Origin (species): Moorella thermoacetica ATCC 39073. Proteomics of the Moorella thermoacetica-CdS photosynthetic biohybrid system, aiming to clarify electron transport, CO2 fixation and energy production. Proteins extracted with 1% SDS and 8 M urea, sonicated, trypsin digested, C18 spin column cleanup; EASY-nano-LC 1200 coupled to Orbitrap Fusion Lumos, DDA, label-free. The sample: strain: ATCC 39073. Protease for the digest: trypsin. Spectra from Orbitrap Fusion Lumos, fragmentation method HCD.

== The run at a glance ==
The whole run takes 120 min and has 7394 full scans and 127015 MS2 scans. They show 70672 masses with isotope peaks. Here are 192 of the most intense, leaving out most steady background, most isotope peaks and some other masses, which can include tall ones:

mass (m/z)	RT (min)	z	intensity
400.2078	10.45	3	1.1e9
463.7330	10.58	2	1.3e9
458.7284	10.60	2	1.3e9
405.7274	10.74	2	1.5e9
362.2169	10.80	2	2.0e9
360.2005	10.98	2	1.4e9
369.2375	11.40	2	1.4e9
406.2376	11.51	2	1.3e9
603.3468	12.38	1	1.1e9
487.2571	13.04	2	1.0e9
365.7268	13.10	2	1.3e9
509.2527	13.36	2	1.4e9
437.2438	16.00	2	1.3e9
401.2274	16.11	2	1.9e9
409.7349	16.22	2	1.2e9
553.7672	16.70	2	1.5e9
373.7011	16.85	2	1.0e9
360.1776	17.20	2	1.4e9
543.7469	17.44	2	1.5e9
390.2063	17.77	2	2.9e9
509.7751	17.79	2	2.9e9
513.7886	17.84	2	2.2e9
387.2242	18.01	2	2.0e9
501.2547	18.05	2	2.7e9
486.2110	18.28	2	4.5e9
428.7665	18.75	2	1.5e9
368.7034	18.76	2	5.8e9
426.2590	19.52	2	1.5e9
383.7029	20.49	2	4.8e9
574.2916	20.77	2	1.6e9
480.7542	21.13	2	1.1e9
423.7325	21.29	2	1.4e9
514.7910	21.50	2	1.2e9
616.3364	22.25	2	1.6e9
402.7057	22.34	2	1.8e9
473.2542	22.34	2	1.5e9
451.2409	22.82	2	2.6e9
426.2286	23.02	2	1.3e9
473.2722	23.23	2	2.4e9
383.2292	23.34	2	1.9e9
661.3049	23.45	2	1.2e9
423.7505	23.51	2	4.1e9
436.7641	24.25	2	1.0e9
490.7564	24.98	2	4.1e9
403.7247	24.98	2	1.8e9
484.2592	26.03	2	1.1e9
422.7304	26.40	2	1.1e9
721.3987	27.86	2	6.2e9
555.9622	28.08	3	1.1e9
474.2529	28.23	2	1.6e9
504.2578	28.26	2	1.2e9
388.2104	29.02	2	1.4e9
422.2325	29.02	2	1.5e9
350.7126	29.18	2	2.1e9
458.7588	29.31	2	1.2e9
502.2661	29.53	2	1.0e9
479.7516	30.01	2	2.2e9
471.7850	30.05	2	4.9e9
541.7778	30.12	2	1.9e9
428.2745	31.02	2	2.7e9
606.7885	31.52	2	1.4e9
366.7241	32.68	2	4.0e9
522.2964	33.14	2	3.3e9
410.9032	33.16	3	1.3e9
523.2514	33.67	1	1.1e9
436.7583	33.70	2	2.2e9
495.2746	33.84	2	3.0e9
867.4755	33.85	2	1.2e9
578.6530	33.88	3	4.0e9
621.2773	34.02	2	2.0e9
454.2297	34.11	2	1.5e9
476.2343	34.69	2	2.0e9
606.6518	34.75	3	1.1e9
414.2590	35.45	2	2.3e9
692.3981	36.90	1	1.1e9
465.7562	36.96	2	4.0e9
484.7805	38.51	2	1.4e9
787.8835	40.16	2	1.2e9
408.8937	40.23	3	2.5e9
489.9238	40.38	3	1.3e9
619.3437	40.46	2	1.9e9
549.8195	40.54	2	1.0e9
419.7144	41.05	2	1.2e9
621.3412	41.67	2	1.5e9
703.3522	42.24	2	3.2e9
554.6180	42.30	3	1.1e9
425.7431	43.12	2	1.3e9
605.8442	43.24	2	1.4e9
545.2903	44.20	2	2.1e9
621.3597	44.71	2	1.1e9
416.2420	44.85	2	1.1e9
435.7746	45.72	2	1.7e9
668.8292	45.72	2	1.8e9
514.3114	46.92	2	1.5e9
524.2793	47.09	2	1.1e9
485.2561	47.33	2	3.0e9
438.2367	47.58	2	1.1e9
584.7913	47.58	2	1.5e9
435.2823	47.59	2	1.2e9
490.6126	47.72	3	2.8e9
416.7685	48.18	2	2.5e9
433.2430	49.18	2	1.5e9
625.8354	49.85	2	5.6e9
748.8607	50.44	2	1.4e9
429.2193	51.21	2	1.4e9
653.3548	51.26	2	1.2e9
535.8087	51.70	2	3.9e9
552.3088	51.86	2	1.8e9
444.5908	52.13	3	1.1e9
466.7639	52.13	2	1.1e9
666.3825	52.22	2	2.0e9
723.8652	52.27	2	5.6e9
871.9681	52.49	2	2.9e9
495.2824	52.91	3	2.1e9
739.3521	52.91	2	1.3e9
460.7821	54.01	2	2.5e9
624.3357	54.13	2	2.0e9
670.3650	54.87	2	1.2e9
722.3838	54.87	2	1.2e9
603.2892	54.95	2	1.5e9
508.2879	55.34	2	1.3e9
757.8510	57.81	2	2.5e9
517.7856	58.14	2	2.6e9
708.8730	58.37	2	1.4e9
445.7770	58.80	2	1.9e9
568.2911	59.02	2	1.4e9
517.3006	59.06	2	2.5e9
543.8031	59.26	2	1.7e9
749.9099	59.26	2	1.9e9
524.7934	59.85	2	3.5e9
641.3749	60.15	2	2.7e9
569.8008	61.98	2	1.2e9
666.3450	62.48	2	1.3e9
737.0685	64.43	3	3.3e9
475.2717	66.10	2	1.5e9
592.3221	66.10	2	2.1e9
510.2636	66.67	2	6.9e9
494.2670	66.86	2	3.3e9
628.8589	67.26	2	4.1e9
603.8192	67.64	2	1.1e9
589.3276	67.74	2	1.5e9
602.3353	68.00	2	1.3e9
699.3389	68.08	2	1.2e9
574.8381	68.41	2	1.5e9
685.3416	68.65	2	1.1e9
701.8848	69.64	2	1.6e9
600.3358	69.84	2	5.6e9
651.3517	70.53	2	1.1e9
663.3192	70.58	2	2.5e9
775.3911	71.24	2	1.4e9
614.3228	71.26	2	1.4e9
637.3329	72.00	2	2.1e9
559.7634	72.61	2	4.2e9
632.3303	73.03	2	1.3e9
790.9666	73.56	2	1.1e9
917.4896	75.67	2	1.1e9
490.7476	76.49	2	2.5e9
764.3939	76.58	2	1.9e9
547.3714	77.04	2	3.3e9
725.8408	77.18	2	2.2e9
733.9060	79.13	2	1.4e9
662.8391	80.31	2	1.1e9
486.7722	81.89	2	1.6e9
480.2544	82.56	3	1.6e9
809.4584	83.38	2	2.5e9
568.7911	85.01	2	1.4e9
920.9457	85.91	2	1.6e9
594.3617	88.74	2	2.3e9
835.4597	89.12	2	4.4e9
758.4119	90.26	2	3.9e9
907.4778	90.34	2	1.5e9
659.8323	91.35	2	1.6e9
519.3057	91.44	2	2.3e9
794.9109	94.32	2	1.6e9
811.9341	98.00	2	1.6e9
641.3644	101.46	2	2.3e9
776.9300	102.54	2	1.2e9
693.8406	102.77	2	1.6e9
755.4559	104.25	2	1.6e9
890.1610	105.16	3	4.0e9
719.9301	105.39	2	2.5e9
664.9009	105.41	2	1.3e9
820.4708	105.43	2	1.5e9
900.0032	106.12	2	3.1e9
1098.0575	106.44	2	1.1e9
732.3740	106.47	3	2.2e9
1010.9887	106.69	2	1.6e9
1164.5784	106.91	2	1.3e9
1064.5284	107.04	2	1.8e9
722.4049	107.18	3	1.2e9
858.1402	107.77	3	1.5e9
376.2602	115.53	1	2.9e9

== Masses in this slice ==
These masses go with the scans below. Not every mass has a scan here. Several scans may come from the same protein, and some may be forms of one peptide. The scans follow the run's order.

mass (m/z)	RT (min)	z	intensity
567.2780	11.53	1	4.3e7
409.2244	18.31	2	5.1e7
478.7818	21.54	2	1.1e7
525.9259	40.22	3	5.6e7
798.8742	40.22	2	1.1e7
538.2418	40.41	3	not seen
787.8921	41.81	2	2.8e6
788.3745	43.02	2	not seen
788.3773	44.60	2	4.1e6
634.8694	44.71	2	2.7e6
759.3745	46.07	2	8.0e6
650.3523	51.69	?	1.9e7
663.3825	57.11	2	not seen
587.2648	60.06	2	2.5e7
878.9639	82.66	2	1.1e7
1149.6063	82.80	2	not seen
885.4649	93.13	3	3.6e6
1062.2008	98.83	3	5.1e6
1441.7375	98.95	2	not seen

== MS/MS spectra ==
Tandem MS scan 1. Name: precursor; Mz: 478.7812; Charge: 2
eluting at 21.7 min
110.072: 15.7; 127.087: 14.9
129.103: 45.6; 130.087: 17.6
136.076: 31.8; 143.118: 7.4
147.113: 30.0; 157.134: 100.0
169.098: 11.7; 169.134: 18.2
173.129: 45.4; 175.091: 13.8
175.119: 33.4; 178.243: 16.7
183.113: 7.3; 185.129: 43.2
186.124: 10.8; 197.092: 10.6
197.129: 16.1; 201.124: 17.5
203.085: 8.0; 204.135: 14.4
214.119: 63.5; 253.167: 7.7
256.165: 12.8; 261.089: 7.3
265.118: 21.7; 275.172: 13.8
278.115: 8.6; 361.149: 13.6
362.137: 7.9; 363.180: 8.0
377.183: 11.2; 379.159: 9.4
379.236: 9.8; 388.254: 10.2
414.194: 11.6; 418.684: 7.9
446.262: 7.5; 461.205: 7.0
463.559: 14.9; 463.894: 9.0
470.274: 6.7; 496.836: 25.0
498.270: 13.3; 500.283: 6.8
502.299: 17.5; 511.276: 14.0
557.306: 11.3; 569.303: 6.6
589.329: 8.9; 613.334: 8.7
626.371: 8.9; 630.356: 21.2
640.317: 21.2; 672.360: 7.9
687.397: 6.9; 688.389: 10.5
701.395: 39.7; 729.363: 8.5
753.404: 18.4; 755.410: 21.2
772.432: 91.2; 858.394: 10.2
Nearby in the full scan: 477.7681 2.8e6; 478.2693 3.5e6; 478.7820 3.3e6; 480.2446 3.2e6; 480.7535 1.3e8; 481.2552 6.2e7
Leading candidate: ALAAQNLAGK (99%)
Source protein: D-xylose-binding periplasmic protein (Moth_2022, Q2RGX1)
Fragment ions:
  129.103 y1-H2O
  130.087 y1-NH3
  147.113 y1
  157.134 a2
  185.129 b2
  186.124 y2-H2O
  204.135 y2
  256.165 b3
  275.172 y3
  388.254 y4
  502.299 y5
  569.303 b6
  613.334 y6-NH3
  630.356 y6
  701.395 y7
  755.410 y8-NH3
  772.432 y8

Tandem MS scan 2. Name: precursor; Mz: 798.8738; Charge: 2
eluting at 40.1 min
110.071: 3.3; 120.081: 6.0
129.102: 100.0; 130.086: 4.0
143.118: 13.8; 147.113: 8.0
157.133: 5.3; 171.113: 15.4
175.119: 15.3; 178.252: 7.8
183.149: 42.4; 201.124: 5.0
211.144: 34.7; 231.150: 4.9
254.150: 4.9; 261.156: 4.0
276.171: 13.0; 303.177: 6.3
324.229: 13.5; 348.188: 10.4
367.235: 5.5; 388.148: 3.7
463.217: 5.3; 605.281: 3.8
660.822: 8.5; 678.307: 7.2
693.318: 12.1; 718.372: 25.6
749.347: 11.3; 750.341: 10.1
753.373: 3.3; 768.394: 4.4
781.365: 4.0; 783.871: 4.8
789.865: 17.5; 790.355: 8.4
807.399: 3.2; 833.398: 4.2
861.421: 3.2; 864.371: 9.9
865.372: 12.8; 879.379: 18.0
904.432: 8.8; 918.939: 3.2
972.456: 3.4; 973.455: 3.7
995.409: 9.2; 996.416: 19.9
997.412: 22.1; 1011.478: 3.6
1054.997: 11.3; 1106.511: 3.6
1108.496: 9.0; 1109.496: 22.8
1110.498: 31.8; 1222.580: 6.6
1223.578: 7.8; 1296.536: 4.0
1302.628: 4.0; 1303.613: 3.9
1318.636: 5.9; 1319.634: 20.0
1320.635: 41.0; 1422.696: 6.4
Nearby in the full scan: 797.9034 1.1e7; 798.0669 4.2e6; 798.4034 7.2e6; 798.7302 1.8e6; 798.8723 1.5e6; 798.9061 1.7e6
Leading candidate: VAISGQDADLAAC[Carbamidomethyl]QR plus a sodium ion in place of a proton (+21.982 Da), site not determined (90%)
Source protein: D-xylose-binding periplasmic protein (Moth_2022, Q2RGX1)
Fragment ions:
  143.118 a2
  171.113 b2
  175.119 y1
  303.177 y2
  463.217 y3
  605.281 y5
  693.318 b7
  718.372 y6
  749.347 y14++
  789.865 p-H2O++
  790.355 p-NH3++
  833.398 y7
  879.379 b9
  904.432 y8
  1296.536 y12-NH3

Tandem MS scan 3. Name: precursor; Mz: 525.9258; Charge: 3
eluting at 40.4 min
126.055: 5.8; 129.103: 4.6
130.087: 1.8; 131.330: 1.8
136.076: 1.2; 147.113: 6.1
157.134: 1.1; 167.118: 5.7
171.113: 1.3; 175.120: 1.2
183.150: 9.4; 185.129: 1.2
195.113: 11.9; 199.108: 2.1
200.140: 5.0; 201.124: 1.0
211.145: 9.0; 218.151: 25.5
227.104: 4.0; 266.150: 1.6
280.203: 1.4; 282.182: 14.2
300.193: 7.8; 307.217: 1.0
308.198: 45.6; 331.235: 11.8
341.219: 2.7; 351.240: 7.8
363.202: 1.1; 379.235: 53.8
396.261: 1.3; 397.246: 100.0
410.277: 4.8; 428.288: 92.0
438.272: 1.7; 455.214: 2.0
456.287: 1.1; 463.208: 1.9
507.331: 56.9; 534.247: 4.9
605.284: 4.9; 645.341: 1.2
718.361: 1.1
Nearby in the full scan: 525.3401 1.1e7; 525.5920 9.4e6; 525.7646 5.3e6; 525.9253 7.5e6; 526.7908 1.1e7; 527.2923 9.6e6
Leading candidate: VAISGQDADLAAC[Carbamidomethyl]QR with an M+1 precursor (90%)
Source protein: D-xylose-binding periplasmic protein (Moth_2022, Q2RGX1)
Fragment ions:
  171.113 b2
  175.120 y1
  463.208 y3
  534.247 y4
  605.284 y5

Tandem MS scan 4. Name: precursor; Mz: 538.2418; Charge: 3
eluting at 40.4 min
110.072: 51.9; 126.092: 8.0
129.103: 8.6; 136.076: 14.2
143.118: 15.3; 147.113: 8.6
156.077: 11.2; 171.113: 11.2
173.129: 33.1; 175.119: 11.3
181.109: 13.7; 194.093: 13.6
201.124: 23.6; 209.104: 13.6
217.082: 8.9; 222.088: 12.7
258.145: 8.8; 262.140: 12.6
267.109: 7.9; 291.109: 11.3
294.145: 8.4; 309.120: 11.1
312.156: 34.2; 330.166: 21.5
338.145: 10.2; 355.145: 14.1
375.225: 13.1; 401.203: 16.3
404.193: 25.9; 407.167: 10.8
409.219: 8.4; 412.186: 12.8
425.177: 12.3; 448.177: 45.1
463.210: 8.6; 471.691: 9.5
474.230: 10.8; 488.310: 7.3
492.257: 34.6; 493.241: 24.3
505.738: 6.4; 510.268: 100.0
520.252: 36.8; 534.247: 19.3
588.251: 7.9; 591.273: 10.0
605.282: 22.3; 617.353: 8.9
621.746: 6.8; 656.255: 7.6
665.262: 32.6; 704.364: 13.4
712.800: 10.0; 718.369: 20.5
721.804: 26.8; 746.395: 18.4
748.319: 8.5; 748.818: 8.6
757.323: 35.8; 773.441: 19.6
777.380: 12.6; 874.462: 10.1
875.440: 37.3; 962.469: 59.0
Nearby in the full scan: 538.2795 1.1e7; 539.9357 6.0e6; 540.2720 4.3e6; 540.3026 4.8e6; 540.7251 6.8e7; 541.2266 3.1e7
Relative to scan 2, the neutral mass is about 15.97 Da heavier. Shared peaks include that scan's b2, y1, y3, y5 and y6. Moved by the same mass, divided by the ion's charge: that scan's y14++ to 757.323.
Leading candidate: VAISGQDADLAAC[Carbamidomethyl]QR + a calcium ion in place of two protons (+37.947 Da) (site open) (90%)
Source protein: D-xylose-binding periplasmic protein (Moth_2022, Q2RGX1)
Fragment ions:
  143.118 a2
  171.113 b2
  175.119 y1
  258.145 int ISG
  463.210 y3
  534.247 y4
  588.251 y5-NH3
  605.282 y5
  621.746 y11++
  656.255 y12-H2O++
  665.262 y12++
  712.800 y13-H2O++
  718.369 y6
  721.804 y13++
  748.319 y14-H2O++
  748.818 y14-NH3++
  757.323 y14++

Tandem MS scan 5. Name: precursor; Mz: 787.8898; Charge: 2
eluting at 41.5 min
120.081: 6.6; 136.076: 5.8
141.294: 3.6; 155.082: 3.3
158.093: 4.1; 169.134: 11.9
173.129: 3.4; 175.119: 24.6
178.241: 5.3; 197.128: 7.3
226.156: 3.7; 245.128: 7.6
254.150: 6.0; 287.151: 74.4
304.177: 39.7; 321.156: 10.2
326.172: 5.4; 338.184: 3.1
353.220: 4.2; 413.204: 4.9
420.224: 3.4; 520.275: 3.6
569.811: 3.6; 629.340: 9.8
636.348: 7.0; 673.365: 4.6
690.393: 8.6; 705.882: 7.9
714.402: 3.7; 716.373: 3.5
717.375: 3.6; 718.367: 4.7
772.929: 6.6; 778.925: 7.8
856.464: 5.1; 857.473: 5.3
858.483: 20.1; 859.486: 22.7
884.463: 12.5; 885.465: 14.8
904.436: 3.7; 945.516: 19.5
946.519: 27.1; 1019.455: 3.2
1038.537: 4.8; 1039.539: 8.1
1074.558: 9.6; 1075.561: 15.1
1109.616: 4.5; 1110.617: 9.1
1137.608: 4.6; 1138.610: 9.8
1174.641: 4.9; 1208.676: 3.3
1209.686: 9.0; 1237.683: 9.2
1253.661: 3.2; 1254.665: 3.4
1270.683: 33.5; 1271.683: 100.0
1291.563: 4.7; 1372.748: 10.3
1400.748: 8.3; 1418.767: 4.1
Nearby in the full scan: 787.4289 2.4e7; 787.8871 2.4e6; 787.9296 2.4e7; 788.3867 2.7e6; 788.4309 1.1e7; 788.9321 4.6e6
Relative to scan 2, this peptide measures about 21.97 Da lighter. The peaks in common include that scan's y1, y6 and y8.
Leading candidate: VAISGQDADLAAC[Carbamidomethyl]QR (90%)
Source protein: D-xylose-binding periplasmic protein (Moth_2022, Q2RGX1)
Fragment ions:
  158.093 y1-NH3
  175.119 y1
  353.220 b4-H2O
  718.367 y6
  904.436 y8
  1019.455 y9
  1291.563 y12

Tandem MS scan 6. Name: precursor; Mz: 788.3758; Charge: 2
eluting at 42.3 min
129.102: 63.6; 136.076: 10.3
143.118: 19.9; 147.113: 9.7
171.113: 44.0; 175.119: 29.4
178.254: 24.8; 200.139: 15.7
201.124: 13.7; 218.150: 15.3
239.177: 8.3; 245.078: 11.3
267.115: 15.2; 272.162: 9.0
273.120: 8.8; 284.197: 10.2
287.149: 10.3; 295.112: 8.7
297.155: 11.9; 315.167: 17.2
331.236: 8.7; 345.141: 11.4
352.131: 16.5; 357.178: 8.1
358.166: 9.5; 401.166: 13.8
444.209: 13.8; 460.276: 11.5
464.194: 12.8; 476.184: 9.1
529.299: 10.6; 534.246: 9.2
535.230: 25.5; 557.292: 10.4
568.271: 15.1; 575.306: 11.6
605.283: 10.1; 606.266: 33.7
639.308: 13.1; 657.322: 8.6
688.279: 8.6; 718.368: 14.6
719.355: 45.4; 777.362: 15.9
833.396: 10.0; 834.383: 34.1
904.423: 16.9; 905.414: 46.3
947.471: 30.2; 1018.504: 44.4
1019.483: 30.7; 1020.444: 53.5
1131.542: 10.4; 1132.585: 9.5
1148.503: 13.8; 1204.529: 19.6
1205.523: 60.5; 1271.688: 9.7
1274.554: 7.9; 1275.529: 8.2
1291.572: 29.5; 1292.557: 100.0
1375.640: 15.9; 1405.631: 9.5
Against scan 5, this peptide measures about 0.97 Da heavier. The peaks in common include scan 5's y1. Moved by the same mass: that scan's y6 to 719.355, y8 to 905.414, y9 to 1020.444, y12 to 1292.557.
Leading candidate: VAISGQDADLAAC[Carbamidomethyl]Q[Deamidated]R (99%)
Source protein: D-xylose-binding periplasmic protein (Moth_2022, Q2RGX1)
Fragment ions:
  143.118 a2
  171.113 b2
  175.119 y1
  201.124 int IS
  272.162 int AIS
  273.120 int SGQ
  284.197 b3
  444.209 y8-H2O++
  464.194 y3
  535.230 y4
  606.266 y5
  719.355 y6
  834.383 y7
  905.414 y8
  1020.444 y9
  1148.503 y10
  1205.523 y11
  1274.554 y12-H2O
  1275.529 y12-NH3
  1292.557 y12
  1405.631 y13

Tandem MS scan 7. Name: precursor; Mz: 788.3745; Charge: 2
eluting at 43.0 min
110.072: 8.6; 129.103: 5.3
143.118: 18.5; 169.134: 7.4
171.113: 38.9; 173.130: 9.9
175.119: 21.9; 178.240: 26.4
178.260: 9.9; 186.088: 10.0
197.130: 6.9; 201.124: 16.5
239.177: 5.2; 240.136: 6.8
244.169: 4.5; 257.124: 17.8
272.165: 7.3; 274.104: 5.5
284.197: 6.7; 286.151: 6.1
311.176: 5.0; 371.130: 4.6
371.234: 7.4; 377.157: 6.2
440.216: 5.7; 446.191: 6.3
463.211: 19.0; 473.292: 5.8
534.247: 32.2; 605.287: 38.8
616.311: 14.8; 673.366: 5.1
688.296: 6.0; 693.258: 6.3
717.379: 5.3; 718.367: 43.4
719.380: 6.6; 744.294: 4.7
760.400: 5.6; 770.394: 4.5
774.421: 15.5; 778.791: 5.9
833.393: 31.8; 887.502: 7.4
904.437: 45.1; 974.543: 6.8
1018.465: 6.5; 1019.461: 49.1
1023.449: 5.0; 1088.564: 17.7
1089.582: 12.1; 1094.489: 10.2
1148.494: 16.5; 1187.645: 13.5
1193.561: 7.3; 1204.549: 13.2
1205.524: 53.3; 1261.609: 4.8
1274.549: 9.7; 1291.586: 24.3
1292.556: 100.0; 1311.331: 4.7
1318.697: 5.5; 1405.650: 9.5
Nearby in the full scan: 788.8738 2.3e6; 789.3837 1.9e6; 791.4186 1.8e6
Same precursor as scan 6. A modification may sit on another residue here, which would move the fragments between the two sites. The peaks in common include that scan's b2, b3, y1, y10, y11, y12 and y13.
Leading candidate: VAISGQ[Deamidated]DADLAAC[Carbamidomethyl]QR (99%)
Source protein: D-xylose-binding periplasmic protein (Moth_2022, Q2RGX1)
Fragment ions:
  143.118 a2
  171.113 b2
  173.130 int IS-CO
  175.119 y1
  201.124 int IS
  274.104 int SGQ[Deamidated]
  284.197 b3
  286.151 y2-NH3
  371.234 b4
  463.211 y3
  534.247 y4
  605.287 y5
  718.367 y6
  833.393 y7
  904.437 y8
  1019.461 y9
  1148.494 y10
  1205.524 y11
  1274.549 y12-H2O
  1292.556 y12
  1405.650 y13

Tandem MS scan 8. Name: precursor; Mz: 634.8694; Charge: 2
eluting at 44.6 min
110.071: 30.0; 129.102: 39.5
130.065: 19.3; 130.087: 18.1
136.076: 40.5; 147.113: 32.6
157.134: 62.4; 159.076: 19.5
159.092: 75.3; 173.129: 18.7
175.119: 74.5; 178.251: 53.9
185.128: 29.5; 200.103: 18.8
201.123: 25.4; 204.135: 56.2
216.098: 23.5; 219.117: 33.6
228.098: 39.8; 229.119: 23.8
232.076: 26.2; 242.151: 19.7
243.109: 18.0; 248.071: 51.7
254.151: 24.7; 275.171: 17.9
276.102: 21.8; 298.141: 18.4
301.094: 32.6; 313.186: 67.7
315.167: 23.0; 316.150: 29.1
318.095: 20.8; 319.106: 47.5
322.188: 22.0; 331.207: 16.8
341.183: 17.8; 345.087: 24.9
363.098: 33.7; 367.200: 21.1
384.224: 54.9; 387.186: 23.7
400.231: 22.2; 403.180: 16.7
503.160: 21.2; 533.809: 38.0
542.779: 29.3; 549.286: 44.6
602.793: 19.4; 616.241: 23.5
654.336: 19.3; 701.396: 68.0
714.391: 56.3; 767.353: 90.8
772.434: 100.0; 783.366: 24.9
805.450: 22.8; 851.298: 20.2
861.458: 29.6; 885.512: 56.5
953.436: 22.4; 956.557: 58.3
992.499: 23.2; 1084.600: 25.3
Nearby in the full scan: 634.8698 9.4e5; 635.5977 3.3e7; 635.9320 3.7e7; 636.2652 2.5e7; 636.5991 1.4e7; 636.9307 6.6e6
Relative to scan 1, the neutral mass is about 312.18 Da heavier. Shared peaks include scan 1's b2, y1, y2, y3, y7 and y8.
Leading candidate: AIQALAAQNLAGK (99%)
Source protein: D-xylose-binding periplasmic protein (Moth_2022, Q2RGX1)
Fragment ions:
  129.102 y1-H2O
  130.087 y1-NH3
  147.113 y1
  157.134 a2
  185.128 b2
  204.135 y2
  242.151 int LAG
  275.171 y3
  313.186 b3
  367.200 b4-NH3
  384.224 b4
  701.396 y7
  772.434 y8
  885.512 y9
  956.557 y10
  1084.600 y11

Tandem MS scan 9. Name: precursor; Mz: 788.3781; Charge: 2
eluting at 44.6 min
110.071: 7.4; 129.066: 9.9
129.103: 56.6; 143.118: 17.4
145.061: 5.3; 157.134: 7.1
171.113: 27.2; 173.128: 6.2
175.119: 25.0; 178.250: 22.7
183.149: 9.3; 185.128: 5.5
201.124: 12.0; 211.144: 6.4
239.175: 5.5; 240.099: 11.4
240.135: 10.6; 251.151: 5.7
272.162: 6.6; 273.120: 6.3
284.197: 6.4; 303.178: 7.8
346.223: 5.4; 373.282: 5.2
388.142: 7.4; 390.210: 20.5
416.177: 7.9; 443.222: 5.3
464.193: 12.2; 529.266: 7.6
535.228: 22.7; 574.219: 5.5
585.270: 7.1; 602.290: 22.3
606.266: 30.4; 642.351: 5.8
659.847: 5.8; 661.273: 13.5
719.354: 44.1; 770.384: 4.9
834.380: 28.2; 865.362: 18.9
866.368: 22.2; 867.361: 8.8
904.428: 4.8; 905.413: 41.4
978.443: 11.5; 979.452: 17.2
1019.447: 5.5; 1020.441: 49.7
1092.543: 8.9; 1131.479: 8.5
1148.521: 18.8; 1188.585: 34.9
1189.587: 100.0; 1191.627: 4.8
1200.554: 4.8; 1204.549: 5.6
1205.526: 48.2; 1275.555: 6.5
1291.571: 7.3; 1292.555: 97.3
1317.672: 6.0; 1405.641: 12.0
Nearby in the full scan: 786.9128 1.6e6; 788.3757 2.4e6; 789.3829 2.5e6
The same precursor as scan 6, but 2 min later. The peaks in common include that scan's y5, y6, y7, y8, y9, y11, y12 and y13.
Leading candidate: VAISGQDADLAAC[Carbamidomethyl]Q[Deamidated]R (98%)
Source protein: D-xylose-binding periplasmic protein (Moth_2022, Q2RGX1)
Fragment ions:
  143.118 a2
  145.061 int SG
  157.134 int AI-CO
  171.113 b2
  173.128 int IS-CO
  175.119 y1
  185.128 int AI
  201.124 int IS
  272.162 int AIS
  273.120 int SGQ
  284.197 b3
  464.193 y3
  535.228 y4
  606.266 y5
  719.354 y6
  834.380 y7
  905.413 y8
  1020.441 y9
  1131.479 y10-NH3
  1205.526 y11
  1292.555 y12
  1405.641 y13

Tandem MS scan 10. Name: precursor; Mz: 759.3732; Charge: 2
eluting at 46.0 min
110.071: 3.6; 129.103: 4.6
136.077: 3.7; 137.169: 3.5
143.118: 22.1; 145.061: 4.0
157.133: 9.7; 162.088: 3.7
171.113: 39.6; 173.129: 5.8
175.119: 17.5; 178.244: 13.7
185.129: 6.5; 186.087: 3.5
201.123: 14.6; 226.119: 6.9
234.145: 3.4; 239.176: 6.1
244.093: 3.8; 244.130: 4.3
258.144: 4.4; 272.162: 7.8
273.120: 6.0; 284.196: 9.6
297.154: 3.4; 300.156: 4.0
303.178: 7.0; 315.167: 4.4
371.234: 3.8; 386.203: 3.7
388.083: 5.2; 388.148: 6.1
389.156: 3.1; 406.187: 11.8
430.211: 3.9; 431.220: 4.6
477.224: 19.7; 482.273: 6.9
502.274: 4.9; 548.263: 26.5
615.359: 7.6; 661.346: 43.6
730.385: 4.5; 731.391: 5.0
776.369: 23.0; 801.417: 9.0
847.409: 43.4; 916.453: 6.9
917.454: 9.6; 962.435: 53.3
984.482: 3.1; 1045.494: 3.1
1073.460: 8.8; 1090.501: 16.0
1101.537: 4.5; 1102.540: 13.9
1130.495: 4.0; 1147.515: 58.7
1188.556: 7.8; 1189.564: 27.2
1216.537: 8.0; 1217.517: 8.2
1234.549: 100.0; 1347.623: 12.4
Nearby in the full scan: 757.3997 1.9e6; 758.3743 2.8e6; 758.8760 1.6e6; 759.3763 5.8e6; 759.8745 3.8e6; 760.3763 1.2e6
Compared with scan 5, the neutral mass is about 57.03 Da lighter. The peaks in common include that scan's y1. Shifted by that mass: scan 5's y6 to 661.346, y8 to 847.409, y9 to 962.435, y12 to 1234.549.
Leading candidate: VAISGQDADLAACQR (99%)
Source protein: D-xylose-binding periplasmic protein (Moth_2022, Q2RGX1)
Fragment ions:
  143.118 a2
  145.061 int SG
  157.133 int AI-CO
  171.113 b2
  173.129 int IS-CO
  175.119 y1
  185.129 int AI
  186.087 int GQ
  201.123 int IS
  244.093 int QD
  258.144 int ISG
  272.162 int AIS
  273.120 int SGQ
  284.196 b3
  300.156 int ADL
  303.178 y2
  371.234 b4
  386.203 int ISGQ
  388.148 int SGQD
  389.156 y3-NH3
  406.187 y3
  477.224 y4
  548.263 y5
  661.346 y6
  776.369 y7
  847.409 y8
  962.435 y9
  1073.460 y10-NH3
  1090.501 y10
  1130.495 y11-NH3
  1147.515 y11
  1216.537 y12-H2O
  1217.517 y12-NH3
  1234.549 y12
  1347.623 y13

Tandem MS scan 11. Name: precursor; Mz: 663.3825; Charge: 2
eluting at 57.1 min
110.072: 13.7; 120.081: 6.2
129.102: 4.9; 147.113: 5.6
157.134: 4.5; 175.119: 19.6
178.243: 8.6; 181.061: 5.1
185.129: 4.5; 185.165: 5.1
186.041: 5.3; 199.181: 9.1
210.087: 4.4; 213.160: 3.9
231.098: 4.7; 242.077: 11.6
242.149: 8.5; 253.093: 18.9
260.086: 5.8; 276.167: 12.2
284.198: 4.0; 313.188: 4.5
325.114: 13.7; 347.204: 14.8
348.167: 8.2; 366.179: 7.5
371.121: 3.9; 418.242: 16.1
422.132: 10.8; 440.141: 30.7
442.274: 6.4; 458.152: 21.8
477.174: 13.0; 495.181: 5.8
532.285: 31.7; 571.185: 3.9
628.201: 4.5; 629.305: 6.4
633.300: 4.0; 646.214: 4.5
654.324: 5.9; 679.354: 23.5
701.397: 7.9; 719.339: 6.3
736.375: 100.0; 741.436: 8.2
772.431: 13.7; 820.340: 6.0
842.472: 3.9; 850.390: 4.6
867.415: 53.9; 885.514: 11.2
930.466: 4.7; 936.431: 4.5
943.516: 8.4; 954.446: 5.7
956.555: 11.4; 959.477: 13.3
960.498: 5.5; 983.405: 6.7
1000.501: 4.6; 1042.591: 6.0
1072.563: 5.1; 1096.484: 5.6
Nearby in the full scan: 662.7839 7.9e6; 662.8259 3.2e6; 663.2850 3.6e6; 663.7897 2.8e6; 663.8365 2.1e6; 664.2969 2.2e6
Compared with scan 8, this peptide measures about 57.03 Da heavier. Shared peaks include that scan's y1, y7, y8, y9 and y10. Shifted by that mass: scan 8's b2 to 242.149 (b3 here).
Leading candidate: GAIQALAAQNLAGK (85%)
Source protein: D-xylose-binding periplasmic protein (Moth_2022, Q2RGX1)
Fragment ions:
  129.102 y1-H2O
  147.113 y1
  242.149 b3
  701.397 y7
  772.431 y8
  885.514 y9
  956.555 y10

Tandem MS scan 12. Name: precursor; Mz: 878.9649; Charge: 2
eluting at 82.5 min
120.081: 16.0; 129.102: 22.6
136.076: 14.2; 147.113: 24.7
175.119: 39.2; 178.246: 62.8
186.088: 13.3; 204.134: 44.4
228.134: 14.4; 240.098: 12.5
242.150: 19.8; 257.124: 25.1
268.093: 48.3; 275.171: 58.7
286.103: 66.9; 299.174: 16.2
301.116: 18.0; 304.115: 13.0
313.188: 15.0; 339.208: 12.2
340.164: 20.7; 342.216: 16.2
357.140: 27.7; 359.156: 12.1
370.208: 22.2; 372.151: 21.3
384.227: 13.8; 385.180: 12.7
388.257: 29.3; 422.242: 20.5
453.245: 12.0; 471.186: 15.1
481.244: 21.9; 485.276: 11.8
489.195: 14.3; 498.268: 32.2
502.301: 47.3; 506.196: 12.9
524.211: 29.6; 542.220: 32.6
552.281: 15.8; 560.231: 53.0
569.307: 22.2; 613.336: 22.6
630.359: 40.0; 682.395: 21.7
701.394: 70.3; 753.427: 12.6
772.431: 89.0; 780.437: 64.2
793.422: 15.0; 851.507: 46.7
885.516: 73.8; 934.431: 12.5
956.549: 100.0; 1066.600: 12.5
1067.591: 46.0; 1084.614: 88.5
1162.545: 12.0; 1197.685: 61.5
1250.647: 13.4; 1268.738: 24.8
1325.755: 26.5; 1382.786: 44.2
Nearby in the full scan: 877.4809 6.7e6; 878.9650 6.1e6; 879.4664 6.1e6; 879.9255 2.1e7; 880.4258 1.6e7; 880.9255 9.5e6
Relative to scan 11, the neutral mass is about 431.16 Da heavier. Shared peaks include scan 11's y1, y7, y8, y9 and y10.
Leading candidate: DSTAGGAIQALAAQNLAGK (99%)
Source protein: D-xylose-binding periplasmic protein (Moth_2022, Q2RGX1)
Fragment ions:
  129.102 y1-H2O
  147.113 y1
  186.088 int AGG
  204.134 y2
  228.134 int NL
  242.150 int IQ
  257.124 int AGGA
  275.171 y3
  286.103 b3-H2O
  299.174 int NLA
  304.115 b3
  313.188 int AIQ
  357.140 b4-H2O
  370.208 int GAIQ
  384.227 int AIQA
  385.180 int AAQN
  388.257 y4
  471.186 b6-H2O
  485.276 y5-NH3
  489.195 b6
  502.301 y5
  542.220 b7-H2O
  560.231 b7
  613.336 y6-NH3
  630.359 y6
  701.394 y7
  772.431 y8
  885.516 y9
  956.549 y10
  1067.591 y11-NH3
  1084.614 y11
  1197.685 y12
  1268.738 y13
  1325.755 y14
  1382.786 y15

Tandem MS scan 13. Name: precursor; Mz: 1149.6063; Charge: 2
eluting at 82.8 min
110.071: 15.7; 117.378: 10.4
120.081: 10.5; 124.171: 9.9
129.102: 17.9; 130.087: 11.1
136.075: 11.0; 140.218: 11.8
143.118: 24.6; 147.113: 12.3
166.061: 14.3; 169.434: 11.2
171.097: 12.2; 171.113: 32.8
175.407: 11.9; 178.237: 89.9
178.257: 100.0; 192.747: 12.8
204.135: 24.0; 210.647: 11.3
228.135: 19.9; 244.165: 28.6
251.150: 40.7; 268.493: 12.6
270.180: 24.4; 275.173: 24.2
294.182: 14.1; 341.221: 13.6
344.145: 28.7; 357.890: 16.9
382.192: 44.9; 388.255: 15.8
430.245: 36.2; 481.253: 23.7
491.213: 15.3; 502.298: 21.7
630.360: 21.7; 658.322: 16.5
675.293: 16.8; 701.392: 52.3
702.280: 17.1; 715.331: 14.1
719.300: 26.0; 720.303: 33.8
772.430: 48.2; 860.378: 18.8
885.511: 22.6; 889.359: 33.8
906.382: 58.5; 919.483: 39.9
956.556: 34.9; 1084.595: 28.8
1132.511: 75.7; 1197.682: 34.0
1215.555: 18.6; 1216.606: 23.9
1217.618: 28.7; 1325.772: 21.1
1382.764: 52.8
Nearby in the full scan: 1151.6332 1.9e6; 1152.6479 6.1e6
Compared with scan 12, the neutral mass is about 541.28 Da heavier. The peaks in common include that scan's y7, y8, y9, y10, y11, y12, y14 and y15.
Leading candidate: AVVASNDSTAGGAIQALAAQNLAGK (99%)
Source protein: D-xylose-binding periplasmic protein (Moth_2022, Q2RGX1)
Fragment ions:
  129.102 y1-H2O
  130.087 y1-NH3
  143.118 a2
  147.113 y1
  171.113 b2
  204.135 y2
  270.180 b3
  275.173 y3
  341.221 b4
  388.255 y4
  502.298 y5
  630.360 y6
  701.392 y7
  772.430 y8
  885.511 y9
  956.556 y10
  1084.595 y11
  1197.682 y12
  1325.772 y14
  1382.764 y15

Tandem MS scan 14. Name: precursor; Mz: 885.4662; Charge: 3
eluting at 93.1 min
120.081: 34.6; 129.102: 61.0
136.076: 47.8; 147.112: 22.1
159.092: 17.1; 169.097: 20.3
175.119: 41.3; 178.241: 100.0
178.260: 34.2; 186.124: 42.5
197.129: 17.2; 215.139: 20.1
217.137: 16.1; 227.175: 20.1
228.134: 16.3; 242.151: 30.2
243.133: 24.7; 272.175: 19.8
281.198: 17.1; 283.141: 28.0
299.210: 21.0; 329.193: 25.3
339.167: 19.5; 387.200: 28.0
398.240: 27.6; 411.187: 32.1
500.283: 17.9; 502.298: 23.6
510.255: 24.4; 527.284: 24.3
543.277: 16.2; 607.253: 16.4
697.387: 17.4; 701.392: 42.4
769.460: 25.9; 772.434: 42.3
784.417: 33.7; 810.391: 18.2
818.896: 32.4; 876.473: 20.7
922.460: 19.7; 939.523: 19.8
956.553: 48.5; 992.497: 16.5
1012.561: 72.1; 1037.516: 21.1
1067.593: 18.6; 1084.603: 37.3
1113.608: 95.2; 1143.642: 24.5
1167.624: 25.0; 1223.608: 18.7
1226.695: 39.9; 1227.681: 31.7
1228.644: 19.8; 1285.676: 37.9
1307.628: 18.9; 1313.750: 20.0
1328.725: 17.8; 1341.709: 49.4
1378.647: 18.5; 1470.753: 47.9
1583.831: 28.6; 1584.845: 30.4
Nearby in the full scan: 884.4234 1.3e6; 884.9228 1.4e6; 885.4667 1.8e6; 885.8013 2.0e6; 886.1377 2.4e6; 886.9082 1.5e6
Against scan 13, this peptide measures about 356.18 Da heavier. Recurring here: scan 13's y1, y5, y7, y8, y10 and y11. Shifted by that mass: scan 13's b2 to 527.284 (b5 here), b4 to 697.387 (b7 here).
Leading candidate: QIDAVVASNDSTAGGAIQALAAQNLAGK (90%)
Source protein: D-xylose-binding periplasmic protein (Moth_2022, Q2RGX1)
Fragment ions:
  129.102 y1-H2O
  147.112 y1
  186.124 y2-H2O
  242.151 b2
  339.167 b3-H2O
  411.187 b4-NH3
  502.298 y5
  510.255 b5-NH3
  527.284 b5
  697.387 b7
  701.392 y7
  772.434 y8
  784.417 b8
  939.523 y10-NH3
  956.553 y10
  1067.593 y11-NH3
  1084.603 y11

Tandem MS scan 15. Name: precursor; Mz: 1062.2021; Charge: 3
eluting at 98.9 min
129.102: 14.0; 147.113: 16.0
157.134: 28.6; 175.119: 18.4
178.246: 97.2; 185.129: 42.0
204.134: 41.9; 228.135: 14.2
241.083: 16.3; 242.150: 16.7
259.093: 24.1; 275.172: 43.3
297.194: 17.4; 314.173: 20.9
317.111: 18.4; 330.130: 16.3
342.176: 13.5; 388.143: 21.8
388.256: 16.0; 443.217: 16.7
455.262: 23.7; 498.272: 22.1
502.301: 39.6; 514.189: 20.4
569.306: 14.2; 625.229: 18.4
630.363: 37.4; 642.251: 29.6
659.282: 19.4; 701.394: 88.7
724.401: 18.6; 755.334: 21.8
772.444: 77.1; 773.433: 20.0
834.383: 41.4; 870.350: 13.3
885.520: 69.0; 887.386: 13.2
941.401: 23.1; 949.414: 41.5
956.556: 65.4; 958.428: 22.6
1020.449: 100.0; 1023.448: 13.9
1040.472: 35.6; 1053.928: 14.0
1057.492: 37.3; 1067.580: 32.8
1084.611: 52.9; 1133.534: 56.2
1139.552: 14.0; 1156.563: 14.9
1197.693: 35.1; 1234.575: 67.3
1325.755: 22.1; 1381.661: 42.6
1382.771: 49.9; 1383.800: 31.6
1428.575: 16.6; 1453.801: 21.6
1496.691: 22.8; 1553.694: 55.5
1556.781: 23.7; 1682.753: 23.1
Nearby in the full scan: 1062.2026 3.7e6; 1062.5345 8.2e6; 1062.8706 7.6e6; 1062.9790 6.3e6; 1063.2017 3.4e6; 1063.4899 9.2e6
Compared with scan 14, the neutral mass is about 530.21 Da heavier. Recurring here: that scan's y1, y5, y7, y8, y10 and y11. Moved by the same mass: scan 14's b5 to 1057.492 (b10 here).
Leading candidate: TSNNNQIDAVVASNDSTAGGAIQALAAQNLAGK (99%)
Source protein: D-xylose-binding periplasmic protein (Moth_2022, Q2RGX1)
Fragment ions:
  129.102 y1-H2O
  147.113 y1
  157.134 int AI-CO
  185.129 int AI
  204.134 y2
  228.135 int NL
  242.150 int QI
  275.172 y3
  317.111 int SND
  388.256 y4
  502.301 y5
  514.189 b5-NH3
  630.363 y6
  642.251 b6-NH3
  659.282 b6
  701.394 y7
  755.334 b7-NH3
  772.444 y8
  870.350 b8-NH3
  885.520 y9
  887.386 b8
  941.401 b9-NH3
  956.556 y10
  958.428 b9
  1040.472 b10-NH3
  1057.492 b10
  1067.580 y11-NH3
  1084.611 y11
  1156.563 b11
  1197.693 y12
  1325.755 y14
  1382.771 y15
  1453.801 y16

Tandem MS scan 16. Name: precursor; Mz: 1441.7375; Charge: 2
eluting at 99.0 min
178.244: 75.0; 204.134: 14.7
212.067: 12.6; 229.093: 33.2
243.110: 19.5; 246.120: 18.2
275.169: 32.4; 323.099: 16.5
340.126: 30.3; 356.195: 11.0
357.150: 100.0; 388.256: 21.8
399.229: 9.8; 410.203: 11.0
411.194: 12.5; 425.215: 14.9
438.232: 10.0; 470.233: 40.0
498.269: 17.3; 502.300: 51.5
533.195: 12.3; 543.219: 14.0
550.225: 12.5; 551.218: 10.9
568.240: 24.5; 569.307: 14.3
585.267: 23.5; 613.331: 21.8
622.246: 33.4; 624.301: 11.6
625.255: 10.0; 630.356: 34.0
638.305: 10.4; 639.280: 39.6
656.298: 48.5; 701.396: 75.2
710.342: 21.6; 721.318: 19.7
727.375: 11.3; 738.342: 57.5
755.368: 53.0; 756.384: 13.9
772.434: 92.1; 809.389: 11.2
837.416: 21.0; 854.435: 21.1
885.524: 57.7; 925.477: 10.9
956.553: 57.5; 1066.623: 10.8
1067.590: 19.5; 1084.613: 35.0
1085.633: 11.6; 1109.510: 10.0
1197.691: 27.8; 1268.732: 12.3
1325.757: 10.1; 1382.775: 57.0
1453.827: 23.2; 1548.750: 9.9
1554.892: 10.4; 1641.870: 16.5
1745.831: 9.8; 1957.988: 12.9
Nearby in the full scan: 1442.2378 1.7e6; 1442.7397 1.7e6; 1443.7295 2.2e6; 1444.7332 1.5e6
Against scan 14, this peptide measures about 228.08 Da heavier. The peaks in common include scan 14's y5, y7, y8, y10 and y11. Moved by the same mass: that scan's b2 to 470.233 (b4 here), b5 to 755.368 (b7 here), b7 to 925.477 (b9 here).
Leading candidate: NNQIDAVVASNDSTAGGAIQALAAQNLAGK (99%)
Source protein: D-xylose-binding periplasmic protein (Moth_2022, Q2RGX1)
Fragment ions:
  204.134 y2
  212.067 b2-NH3
  229.093 b2
  243.110 int NQ
  275.169 y3
  340.126 b3-NH3
  356.195 int NQI
  357.150 b3
  388.256 y4
  470.233 b4
  502.300 y5
  568.240 b5-NH3
  585.267 b5
  613.331 y6-NH3
  630.356 y6
  639.280 b6-NH3
  656.298 b6
  701.396 y7
  727.375 a7
  738.342 b7-NH3
  755.368 b7
  772.434 y8
  837.416 b8-NH3
  854.435 b8
  885.524 y9
  925.477 b9
  956.553 y10
  1067.590 y11-NH3
  1084.613 y11
  1109.510 b11-NH3
  1197.691 y12
  1268.732 y13
  1325.757 y14
  1382.775 y15
  1453.827 y16
  1641.870 y18
  1957.988 y21

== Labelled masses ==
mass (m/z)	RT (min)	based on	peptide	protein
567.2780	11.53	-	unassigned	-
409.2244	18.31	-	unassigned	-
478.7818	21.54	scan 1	ALAAQNLAGK	D-xylose-binding periplasmic protein (Q2RGX1)
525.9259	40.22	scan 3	VAISGQDADLAAC[Carbamidomethyl]QR with an M+1 precursor	D-xylose-binding periplasmic protein (Q2RGX1)
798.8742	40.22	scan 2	VAISGQDADLAAC[Carbamidomethyl]QR + a sodium ion in place of a proton (+21.982 Da) (site open)	D-xylose-binding periplasmic protein (Q2RGX1)
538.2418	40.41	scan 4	VAISGQDADLAAC[Carbamidomethyl]QR, carrying a calcium ion in place of two protons (+37.947 Da) at an undetermined site	D-xylose-binding periplasmic protein (Q2RGX1)
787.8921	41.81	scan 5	VAISGQDADLAAC[Carbamidomethyl]QR	D-xylose-binding periplasmic protein (Q2RGX1)
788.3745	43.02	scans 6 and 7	VAISGQ[Deamidated]DADLAAC[Carbamidomethyl]QR	D-xylose-binding periplasmic protein (Q2RGX1)
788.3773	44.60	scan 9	VAISGQDADLAAC[Carbamidomethyl]Q[Deamidated]R	D-xylose-binding periplasmic protein (Q2RGX1)
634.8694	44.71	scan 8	AIQALAAQNLAGK	D-xylose-binding periplasmic protein (Q2RGX1)
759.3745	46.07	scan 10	VAISGQDADLAACQR	D-xylose-binding periplasmic protein (Q2RGX1)
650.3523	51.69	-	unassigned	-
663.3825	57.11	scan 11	GAIQALAAQNLAGK	D-xylose-binding periplasmic protein (Q2RGX1)
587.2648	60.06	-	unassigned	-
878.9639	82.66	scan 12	DSTAGGAIQALAAQNLAGK	D-xylose-binding periplasmic protein (Q2RGX1)
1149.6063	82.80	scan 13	AVVASNDSTAGGAIQALAAQNLAGK	D-xylose-binding periplasmic protein (Q2RGX1)
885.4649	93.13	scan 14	QIDAVVASNDSTAGGAIQALAAQNLAGK	D-xylose-binding periplasmic protein (Q2RGX1)
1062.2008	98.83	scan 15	TSNNNQIDAVVASNDSTAGGAIQALAAQNLAGK	D-xylose-binding periplasmic protein (Q2RGX1)
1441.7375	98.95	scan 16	NNQIDAVVASNDSTAGGAIQALAAQNLAGK	D-xylose-binding periplasmic protein (Q2RGX1)

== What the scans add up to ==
- Scans 1, 2, 3, 4, 5, 6, 7, 8, 9, 10, 11, 12, 13, 14, 15 and 16: 9 peptides of D-xylose-binding periplasmic protein (Moth_2022, Q2RGX1). These scans cover residues 229-276 of its 381 residues.